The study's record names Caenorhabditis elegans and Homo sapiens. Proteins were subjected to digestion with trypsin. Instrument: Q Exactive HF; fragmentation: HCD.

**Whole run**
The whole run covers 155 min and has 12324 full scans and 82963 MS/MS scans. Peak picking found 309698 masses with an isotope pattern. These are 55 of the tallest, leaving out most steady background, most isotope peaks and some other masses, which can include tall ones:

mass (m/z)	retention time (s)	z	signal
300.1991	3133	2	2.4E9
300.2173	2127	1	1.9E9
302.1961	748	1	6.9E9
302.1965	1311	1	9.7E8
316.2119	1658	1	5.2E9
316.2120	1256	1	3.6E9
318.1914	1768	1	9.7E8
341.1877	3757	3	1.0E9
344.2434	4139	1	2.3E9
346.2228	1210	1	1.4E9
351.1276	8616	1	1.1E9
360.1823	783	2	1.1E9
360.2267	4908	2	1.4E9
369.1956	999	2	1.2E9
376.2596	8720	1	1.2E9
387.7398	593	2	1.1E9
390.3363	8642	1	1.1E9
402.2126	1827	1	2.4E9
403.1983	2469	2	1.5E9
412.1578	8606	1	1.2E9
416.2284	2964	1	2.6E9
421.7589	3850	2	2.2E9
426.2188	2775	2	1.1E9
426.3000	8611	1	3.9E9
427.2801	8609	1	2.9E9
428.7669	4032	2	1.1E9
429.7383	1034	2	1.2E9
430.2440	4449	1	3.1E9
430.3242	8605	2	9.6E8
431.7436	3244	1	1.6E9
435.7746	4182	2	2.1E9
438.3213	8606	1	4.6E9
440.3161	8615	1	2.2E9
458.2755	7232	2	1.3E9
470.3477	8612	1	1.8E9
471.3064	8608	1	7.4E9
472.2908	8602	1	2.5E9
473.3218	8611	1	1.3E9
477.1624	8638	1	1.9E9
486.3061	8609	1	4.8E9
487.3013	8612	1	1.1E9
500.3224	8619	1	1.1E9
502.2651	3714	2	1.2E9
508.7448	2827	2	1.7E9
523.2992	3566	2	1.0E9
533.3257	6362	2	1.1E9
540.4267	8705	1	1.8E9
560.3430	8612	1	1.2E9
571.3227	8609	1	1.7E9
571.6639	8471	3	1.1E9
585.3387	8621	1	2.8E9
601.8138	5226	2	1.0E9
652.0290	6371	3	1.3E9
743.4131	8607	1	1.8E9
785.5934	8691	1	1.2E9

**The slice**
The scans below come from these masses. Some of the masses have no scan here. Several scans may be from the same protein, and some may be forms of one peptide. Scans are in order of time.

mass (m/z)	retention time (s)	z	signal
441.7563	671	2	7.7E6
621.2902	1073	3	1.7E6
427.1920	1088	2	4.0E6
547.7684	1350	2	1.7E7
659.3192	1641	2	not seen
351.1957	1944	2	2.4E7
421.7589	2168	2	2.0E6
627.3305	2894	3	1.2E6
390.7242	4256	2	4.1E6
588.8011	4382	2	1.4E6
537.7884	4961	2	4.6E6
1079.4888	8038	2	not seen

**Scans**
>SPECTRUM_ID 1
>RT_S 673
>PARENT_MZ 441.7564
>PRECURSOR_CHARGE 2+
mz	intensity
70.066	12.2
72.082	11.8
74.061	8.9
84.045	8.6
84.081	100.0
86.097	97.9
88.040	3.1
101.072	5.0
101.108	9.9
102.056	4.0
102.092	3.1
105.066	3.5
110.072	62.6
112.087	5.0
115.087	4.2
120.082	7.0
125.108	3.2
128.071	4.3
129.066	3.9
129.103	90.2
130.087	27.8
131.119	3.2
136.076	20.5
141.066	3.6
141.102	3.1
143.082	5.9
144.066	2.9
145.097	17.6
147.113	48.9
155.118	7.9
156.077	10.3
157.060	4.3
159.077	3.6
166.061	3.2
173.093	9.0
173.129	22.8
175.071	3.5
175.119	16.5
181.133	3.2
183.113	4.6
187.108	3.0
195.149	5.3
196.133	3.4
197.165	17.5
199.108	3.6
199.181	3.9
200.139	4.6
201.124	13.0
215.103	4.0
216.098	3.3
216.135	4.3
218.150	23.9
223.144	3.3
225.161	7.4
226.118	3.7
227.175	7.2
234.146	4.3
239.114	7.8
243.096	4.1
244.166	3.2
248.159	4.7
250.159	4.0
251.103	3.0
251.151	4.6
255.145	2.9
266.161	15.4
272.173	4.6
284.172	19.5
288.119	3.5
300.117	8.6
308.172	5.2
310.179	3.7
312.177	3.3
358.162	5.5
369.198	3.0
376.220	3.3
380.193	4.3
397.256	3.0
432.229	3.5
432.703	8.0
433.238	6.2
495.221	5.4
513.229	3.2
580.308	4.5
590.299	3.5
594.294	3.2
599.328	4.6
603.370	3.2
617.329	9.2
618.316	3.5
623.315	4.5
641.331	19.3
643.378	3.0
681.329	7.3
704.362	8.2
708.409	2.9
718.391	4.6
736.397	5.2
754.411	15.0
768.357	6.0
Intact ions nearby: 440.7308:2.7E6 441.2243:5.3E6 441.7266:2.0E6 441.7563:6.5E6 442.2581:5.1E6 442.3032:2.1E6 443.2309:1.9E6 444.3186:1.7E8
First choice: KIDEIHK - 0.95
Source protein: Twitchin (unc-22, Q23551)
Interpreted peaks:
147.113,y1
284.172,y2
397.256,y3
641.331,y5
754.411,y6
736.397,b6
129.103,y1-18
130.087,y1-17
266.161,y2-18
623.315,y5-18
369.198,y6-17^2+
225.161,b2-17
718.391,b6-18
101.108,a1
708.409,a6
433.238,precursor-17^2+
358.162,int IDE
380.193,int EIH
495.221,int DEIH
84.045,immonium E-18
84.081,immonium K-17
86.097,immonium L/I
88.040,immonium D
102.056,immonium E
110.072,immonium H

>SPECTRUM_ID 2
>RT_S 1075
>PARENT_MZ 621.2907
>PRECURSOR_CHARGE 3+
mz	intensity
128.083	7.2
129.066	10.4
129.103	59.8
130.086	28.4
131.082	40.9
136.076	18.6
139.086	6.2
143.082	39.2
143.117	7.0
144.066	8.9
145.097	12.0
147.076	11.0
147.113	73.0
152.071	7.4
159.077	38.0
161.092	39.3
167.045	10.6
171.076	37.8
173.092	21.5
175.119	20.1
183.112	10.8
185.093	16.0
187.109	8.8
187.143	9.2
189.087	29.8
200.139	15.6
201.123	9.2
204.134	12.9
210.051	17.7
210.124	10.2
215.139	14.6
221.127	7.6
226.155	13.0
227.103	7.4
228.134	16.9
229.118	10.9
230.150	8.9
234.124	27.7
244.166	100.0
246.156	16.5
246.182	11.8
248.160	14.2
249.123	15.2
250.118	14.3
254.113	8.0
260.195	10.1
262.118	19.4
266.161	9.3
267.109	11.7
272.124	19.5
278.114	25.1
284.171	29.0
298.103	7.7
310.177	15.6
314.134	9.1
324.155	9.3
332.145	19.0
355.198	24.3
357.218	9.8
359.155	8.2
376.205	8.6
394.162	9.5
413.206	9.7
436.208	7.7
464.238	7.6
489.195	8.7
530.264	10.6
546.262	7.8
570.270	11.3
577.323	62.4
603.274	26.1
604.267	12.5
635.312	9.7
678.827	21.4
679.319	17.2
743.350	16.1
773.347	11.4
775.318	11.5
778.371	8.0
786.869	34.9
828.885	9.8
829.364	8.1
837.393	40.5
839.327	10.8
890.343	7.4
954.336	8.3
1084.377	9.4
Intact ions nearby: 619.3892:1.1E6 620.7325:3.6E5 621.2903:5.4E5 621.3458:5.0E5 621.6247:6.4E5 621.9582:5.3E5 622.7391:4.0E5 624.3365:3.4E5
First choice: STTSESGRQEASEVEHK - 0.90
Source protein: Twitchin (unc-22, Q23551)
Interpreted peaks:
147.113,y1
284.171,y2
635.312,y11^2+
678.827,y12^2+
743.350,y13^2+
786.869,y14^2+
837.393,y15^2+
189.087,b2
129.103,y1-18
130.086,y1-17
266.161,y2-18
828.885,y15-17^2+
171.076,b2-18
272.124,b3-18
359.155,b4-18
161.092,a2

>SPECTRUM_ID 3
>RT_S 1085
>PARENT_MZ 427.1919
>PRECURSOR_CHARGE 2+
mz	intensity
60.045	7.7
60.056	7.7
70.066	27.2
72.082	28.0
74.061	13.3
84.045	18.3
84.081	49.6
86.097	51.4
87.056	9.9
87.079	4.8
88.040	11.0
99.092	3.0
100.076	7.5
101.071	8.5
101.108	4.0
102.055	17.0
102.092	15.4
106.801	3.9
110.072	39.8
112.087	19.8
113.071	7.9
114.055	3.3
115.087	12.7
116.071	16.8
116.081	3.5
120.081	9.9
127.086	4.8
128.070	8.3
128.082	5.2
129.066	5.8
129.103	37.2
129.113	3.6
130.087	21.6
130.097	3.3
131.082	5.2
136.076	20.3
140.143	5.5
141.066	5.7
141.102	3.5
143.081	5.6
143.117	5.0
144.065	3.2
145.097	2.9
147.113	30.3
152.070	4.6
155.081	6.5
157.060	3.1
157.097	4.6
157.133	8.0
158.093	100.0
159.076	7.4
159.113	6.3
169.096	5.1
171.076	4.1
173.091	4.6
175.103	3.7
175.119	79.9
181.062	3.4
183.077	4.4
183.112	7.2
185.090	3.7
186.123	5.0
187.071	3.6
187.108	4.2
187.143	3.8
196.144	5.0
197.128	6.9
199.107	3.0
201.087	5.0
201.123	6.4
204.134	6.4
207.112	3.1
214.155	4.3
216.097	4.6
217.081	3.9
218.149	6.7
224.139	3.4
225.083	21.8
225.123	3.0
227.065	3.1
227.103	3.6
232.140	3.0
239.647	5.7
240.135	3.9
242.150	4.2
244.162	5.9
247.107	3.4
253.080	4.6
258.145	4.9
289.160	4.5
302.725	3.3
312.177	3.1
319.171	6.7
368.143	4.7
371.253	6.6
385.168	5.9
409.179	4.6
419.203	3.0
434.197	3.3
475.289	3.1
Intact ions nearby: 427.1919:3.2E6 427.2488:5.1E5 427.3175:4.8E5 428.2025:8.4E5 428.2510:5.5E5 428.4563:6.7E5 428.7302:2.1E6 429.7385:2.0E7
First choice: unidentified

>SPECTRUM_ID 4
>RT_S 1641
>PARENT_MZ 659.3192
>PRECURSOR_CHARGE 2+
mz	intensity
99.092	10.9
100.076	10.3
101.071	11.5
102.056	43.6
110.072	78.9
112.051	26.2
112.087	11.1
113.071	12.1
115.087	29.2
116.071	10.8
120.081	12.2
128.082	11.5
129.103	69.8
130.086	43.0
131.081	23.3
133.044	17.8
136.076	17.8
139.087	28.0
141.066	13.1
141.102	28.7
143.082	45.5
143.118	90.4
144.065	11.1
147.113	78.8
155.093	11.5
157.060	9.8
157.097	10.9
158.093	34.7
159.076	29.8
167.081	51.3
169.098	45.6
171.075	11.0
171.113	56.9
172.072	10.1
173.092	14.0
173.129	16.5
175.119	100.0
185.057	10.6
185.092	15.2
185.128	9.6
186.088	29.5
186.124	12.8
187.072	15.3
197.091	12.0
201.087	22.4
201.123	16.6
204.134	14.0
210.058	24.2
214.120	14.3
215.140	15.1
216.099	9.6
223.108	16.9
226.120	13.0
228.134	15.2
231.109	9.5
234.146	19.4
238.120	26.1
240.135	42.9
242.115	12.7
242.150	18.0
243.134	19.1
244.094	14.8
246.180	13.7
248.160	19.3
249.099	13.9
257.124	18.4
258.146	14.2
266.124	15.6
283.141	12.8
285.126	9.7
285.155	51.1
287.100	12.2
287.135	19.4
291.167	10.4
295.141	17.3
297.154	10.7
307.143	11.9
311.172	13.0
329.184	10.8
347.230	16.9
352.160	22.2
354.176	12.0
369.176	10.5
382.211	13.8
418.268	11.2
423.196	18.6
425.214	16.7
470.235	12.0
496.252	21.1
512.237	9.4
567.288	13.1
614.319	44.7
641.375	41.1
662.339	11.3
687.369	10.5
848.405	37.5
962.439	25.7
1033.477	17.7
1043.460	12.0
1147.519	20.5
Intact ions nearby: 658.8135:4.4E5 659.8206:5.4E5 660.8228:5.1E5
First choice: AVNANGEDEATVK - 0.99
Source protein: Twitchin (unc-22, Q23551)
Interpreted peaks:
147.113,y1
246.180,y2
347.230,y3
418.268,y4
662.339,y6
848.405,y8
962.439,y9
1033.477,y10
1147.519,y11
171.113,b2
285.155,b3
470.235,b5
129.103,y1-18
130.086,y1-17
143.118,a2
102.056,immonium E

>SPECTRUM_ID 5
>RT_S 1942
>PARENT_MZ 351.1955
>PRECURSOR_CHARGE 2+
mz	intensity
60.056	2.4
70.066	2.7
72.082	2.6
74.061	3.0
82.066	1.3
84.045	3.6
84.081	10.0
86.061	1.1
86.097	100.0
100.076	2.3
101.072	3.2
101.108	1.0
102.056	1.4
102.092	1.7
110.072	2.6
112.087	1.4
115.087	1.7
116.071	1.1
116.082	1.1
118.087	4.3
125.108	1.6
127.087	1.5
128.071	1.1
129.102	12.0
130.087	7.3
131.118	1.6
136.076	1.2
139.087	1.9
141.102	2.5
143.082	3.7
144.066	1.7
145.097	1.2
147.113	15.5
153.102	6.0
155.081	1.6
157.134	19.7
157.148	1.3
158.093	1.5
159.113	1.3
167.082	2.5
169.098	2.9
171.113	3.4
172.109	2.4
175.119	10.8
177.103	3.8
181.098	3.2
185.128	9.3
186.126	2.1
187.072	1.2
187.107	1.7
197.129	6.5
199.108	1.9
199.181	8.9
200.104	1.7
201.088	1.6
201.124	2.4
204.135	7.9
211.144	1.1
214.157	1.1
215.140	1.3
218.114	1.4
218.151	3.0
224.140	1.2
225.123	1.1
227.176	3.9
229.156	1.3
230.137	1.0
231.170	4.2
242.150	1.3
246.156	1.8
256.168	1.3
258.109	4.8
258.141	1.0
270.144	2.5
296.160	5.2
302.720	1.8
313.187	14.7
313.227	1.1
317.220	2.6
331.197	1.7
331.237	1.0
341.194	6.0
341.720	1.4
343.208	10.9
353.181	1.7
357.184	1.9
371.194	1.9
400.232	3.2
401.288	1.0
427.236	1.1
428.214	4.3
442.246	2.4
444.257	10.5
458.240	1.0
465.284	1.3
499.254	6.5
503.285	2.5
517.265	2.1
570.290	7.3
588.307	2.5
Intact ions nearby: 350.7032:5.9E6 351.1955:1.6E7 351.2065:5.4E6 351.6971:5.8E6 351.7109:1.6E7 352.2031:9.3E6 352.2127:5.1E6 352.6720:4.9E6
First choice: TPPSTAK - 0.25
Source protein: Early estrogen-induced gene 1 protein (EEIG1, Q5T9C2, Homo sapiens), if the peptide is right
Interpreted peaks:
147.113,y1
218.151,y2
503.285,y5
199.108,b2
296.160,b3
129.102,y1-18
130.087,y1-17
201.124,y2-17
181.098,b2-18
74.061,a1
171.113,a2
70.066,immonium P
84.081,immonium K-17
101.108,immonium K

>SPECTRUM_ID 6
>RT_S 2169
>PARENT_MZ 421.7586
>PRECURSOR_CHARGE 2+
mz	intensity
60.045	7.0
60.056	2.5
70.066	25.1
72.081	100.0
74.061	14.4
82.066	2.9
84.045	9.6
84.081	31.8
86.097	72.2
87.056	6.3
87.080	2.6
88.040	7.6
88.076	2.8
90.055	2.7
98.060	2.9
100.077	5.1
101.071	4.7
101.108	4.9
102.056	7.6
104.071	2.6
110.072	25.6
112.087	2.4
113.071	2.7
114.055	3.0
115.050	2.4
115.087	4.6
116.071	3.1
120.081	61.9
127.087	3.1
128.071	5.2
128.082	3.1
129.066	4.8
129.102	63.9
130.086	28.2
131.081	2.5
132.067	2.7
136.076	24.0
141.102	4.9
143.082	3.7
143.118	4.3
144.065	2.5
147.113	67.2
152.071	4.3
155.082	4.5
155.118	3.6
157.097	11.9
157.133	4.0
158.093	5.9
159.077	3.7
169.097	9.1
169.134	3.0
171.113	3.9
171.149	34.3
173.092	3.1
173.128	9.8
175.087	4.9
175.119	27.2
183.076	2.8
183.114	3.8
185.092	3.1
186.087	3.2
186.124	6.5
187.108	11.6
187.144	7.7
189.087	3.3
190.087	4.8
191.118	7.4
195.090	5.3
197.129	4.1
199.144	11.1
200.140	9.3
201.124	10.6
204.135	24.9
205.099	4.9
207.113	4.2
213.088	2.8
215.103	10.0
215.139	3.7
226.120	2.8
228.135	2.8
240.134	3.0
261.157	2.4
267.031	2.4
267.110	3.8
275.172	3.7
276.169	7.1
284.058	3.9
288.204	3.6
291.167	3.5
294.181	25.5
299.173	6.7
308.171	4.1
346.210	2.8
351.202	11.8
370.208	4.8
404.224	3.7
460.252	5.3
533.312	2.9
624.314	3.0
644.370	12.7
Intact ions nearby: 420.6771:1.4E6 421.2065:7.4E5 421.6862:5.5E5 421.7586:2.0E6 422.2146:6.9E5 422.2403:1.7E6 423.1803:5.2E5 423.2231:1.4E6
First choice: VVAINAAGK - 0.85
Source protein: Twitchin (unc-22, Q23551)
Interpreted peaks:
147.113,y1
204.135,y2
275.172,y3
346.210,y4
460.252,y5
644.370,y7
199.144,b2
129.102,y1-18
130.086,y1-17
186.124,y2-18
187.108,y2-17
171.149,a2
299.173,int AIN
370.208,int AINA
72.081,immonium V
84.081,immonium K-17
86.097,immonium L/I
87.056,immonium N
101.108,immonium K

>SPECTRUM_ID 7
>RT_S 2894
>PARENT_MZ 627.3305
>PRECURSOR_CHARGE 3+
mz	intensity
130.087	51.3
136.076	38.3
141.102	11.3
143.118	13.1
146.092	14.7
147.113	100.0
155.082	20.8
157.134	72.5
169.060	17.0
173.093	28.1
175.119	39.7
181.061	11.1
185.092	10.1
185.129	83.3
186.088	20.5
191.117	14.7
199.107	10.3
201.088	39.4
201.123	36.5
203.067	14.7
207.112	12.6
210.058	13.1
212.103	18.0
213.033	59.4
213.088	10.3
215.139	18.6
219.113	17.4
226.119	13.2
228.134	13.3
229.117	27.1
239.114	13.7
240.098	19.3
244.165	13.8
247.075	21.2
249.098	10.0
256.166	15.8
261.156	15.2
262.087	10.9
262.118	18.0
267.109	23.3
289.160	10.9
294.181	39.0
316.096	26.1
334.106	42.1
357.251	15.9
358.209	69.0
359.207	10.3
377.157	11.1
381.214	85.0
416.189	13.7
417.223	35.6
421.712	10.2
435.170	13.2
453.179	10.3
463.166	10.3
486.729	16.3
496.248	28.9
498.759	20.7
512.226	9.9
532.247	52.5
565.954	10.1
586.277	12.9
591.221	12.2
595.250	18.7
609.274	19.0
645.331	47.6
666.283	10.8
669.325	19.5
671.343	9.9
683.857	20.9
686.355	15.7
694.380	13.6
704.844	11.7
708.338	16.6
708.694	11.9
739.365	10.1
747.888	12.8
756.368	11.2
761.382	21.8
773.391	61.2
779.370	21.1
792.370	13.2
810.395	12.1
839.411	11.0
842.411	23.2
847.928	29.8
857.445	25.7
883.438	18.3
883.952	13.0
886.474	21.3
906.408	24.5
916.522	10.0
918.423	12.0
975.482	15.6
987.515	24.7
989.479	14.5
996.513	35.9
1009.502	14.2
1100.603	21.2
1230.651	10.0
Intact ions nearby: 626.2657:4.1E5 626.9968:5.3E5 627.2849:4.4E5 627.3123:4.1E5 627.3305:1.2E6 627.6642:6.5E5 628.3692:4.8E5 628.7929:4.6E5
First choice: LAAEQHEITISGRDPNK via the M+1 peak - 0.99
Source protein: DeHydrogenases, Short chain (CELE_H04M03.3, Q9TYR0)
Interpreted peaks:
147.113,y1
261.156,y2
358.209,y3
686.355,y6
773.391,y7
886.474,y8
987.515,y9
1100.603,y10
683.857,y12^2+
747.888,y13^2+
847.928,y15^2+
883.438,y16^2+
185.129,b2
256.166,b3
779.370,b7
761.382,b14^2+
130.087,y1-17
669.325,y6-17
756.368,y7-17
839.411,y15-17^2+
975.482,b9-18
157.134,a2
416.189,int SGRD

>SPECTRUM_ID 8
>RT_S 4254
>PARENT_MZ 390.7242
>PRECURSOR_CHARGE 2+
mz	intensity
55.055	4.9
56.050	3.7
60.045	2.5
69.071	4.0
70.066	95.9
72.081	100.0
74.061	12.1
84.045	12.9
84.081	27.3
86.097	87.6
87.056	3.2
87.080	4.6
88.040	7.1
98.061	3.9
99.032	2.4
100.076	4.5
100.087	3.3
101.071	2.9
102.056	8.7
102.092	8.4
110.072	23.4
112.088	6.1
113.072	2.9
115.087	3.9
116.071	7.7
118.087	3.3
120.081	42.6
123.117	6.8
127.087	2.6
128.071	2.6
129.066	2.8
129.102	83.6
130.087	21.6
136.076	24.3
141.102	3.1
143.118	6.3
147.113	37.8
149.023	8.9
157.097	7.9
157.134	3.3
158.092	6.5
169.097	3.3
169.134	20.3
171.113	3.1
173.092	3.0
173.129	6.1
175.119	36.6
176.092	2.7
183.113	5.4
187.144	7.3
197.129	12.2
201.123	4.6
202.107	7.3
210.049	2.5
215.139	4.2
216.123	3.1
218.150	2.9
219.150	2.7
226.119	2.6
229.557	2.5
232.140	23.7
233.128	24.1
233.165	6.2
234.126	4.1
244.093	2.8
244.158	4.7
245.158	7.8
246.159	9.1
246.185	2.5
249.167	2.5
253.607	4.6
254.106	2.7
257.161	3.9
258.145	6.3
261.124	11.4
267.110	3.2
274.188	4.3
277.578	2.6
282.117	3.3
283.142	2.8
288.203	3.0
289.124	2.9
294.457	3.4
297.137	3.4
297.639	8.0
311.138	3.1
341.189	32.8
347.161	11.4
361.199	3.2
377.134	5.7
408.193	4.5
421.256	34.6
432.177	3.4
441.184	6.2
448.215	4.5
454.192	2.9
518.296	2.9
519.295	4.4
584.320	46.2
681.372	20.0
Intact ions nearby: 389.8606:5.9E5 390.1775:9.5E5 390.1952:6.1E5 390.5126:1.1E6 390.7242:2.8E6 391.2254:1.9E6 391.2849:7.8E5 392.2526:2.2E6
First choice: no confident match

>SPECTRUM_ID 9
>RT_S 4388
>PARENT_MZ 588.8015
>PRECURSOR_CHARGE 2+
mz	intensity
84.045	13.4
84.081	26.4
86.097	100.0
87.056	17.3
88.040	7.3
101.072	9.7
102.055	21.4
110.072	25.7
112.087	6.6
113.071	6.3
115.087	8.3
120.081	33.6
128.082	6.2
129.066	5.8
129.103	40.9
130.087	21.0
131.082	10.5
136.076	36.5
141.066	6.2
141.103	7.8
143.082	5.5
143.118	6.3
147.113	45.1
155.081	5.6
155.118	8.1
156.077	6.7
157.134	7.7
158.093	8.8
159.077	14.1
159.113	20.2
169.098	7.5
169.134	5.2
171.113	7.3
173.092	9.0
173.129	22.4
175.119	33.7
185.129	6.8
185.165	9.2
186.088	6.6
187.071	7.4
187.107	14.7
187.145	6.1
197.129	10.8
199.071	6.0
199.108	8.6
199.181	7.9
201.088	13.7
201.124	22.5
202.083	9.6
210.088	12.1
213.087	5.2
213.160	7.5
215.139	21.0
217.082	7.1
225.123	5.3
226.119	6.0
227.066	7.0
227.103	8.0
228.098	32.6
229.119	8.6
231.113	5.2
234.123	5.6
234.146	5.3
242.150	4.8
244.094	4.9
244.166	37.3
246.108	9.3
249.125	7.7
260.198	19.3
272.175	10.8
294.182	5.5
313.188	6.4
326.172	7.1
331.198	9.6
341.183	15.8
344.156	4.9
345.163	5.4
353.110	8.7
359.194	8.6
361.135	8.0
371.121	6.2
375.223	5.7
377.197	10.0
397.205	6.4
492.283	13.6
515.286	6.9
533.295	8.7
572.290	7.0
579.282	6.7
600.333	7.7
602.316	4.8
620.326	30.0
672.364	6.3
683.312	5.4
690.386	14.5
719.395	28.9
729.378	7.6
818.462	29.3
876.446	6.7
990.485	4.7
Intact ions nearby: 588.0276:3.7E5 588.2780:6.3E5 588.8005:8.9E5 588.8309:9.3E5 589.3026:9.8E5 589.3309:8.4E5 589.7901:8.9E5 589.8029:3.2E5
First choice: VSNFEENLPK - 0.99
Source protein: Nucleotide PPase (dod-18, Q18851)
Interpreted peaks:
147.113,y1
244.166,y2
600.333,y5
729.378,y6
876.446,y7
990.485,y8
187.107,b2
129.103,y1-18
130.087,y1-17
169.098,b2-18
159.113,a2
84.045,immonium E-18
84.081,immonium K-17
86.097,immonium L/I
87.056,immonium N
102.055,immonium E
120.081,immonium F
Probably co-isolated: ASSIVVSGTDLK (2+), giving b2 159.077, b3 246.108, y2 260.198, b4 359.194, y3 375.223, y5 533.295, y6 620.326, y7 719.395, y8 818.462

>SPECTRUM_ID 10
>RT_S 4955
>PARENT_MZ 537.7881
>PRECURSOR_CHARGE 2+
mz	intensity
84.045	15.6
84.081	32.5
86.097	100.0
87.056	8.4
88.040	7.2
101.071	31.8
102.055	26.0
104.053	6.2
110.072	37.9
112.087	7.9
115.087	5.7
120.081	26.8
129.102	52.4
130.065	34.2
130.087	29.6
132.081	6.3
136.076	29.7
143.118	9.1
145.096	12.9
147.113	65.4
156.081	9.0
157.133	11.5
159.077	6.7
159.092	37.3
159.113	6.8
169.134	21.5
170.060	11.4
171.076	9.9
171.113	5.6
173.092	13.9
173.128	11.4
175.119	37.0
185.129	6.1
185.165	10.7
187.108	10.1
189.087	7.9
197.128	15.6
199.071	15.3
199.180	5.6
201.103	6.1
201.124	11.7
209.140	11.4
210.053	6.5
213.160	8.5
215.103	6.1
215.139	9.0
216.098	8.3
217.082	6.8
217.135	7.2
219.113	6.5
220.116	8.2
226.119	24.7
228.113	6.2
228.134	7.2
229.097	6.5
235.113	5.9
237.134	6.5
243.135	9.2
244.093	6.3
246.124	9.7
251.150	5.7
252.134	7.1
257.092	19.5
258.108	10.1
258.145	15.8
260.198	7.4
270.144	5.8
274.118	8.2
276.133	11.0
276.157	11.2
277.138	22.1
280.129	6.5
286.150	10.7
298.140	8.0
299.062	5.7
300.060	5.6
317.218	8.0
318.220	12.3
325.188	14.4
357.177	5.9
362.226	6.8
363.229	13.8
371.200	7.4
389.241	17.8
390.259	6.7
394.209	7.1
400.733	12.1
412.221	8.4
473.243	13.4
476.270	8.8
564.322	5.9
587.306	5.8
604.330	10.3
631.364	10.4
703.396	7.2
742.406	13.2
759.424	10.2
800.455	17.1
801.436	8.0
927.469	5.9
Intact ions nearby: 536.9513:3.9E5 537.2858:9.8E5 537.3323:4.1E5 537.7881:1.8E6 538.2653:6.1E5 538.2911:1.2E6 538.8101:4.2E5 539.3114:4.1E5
First choice: ESVQEILEK - 0.95
Source protein: Twitchin (unc-22, Q23551)
Interpreted peaks:
147.113,y1
276.157,y2
389.241,y3
631.364,y5
759.424,y6
217.082,b2
129.102,y1-18
130.087,y1-17
258.145,y2-18
742.406,y6-17
199.071,b2-18
298.140,b3-18
102.055,a1
189.087,a2
357.177,int VQE
84.045,immonium E-18
84.081,immonium K-17
86.097,immonium L/I
101.071,immonium Q

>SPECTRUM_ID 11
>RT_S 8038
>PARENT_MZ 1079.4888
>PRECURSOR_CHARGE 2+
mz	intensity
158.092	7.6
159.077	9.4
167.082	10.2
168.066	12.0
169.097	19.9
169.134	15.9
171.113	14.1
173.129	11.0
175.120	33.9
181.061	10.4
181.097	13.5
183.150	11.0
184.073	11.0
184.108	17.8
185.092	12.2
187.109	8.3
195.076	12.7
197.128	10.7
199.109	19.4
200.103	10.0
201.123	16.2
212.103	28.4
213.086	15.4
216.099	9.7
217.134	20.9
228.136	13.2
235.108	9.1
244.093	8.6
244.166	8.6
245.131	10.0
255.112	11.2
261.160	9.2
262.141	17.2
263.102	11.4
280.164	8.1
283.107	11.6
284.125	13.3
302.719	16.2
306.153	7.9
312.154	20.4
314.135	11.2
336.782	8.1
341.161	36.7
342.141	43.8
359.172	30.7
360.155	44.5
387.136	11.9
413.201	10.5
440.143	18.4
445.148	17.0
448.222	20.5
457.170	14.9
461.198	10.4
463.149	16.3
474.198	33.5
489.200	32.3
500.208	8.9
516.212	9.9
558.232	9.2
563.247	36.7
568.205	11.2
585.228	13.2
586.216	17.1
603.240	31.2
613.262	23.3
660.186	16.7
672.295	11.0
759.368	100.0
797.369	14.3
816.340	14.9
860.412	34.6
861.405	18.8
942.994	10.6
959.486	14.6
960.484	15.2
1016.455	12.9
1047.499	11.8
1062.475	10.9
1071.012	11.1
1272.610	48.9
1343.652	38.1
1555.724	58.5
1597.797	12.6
First choice: NPFDEPDAPTDVTPVDWDK - 0.99
Source protein: Twitchin (unc-22, Q23551)
Interpreted peaks:
262.141,y2
448.222,y3
563.247,y4
759.368,y6
860.412,y7
959.486,y8
1272.610,y11
1343.652,y12
1555.724,y14
212.103,b2
359.172,b3
474.198,b4
603.240,b5
195.076,b2-17
341.161,b3-18
342.141,b3-17
457.170,b4-17
585.228,b5-18
586.216,b5-17
184.108,a2
169.097,int AP
169.134,int PV-28
171.113,int PT-28
173.129,int VT-28
181.097,int PT-18
185.092,int PD-28
197.128,int PV
199.109,int PT
201.123,int VT
213.086,int PD
217.134,int PF-28
235.108,int FD-28
245.131,int PF
263.102,int FD
284.125,int PDA
312.154,int PVD
314.135,int PTD
360.155,int PFD
413.201,int PTDV
489.200,int PFDE
516.212,int VDWD
613.262,int PVDWD
960.484,y8 isotope

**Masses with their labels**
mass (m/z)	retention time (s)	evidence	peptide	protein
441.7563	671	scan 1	KIDEIHK	unc-22
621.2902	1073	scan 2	STTSESGRQEASEVEHK	unc-22
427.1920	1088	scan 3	no label	-
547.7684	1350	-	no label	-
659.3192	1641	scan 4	AVNANGEDEATVK	unc-22
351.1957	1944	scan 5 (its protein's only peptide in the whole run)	TPPSTAK (only a guess)	EEIG1, if the peptide is right (rests on one peptide)
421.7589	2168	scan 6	VVAINAAGK	unc-22
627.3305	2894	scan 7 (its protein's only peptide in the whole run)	LAAEQHEITISGRDPNK via the M+1 peak	DeHydrogenases, Short chain (Q9TYR0) (rests on one peptide)
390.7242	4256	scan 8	no label	-
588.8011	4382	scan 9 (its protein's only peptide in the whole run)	VSNFEENLPK	dod-18 (rests on one peptide)
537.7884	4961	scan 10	ESVQEILEK	unc-22
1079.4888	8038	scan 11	NPFDEPDAPTDVTPVDWDK	unc-22

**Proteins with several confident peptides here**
- Scans 1, 2, 4, 6, 10 and 11: 6 peptides of Twitchin (unc-22, Q23551). These scans cover residues 523-539, 957-965, 3048-3060, 3752-3770, 3959-3965 and 5505-5513 of its 7158 residues.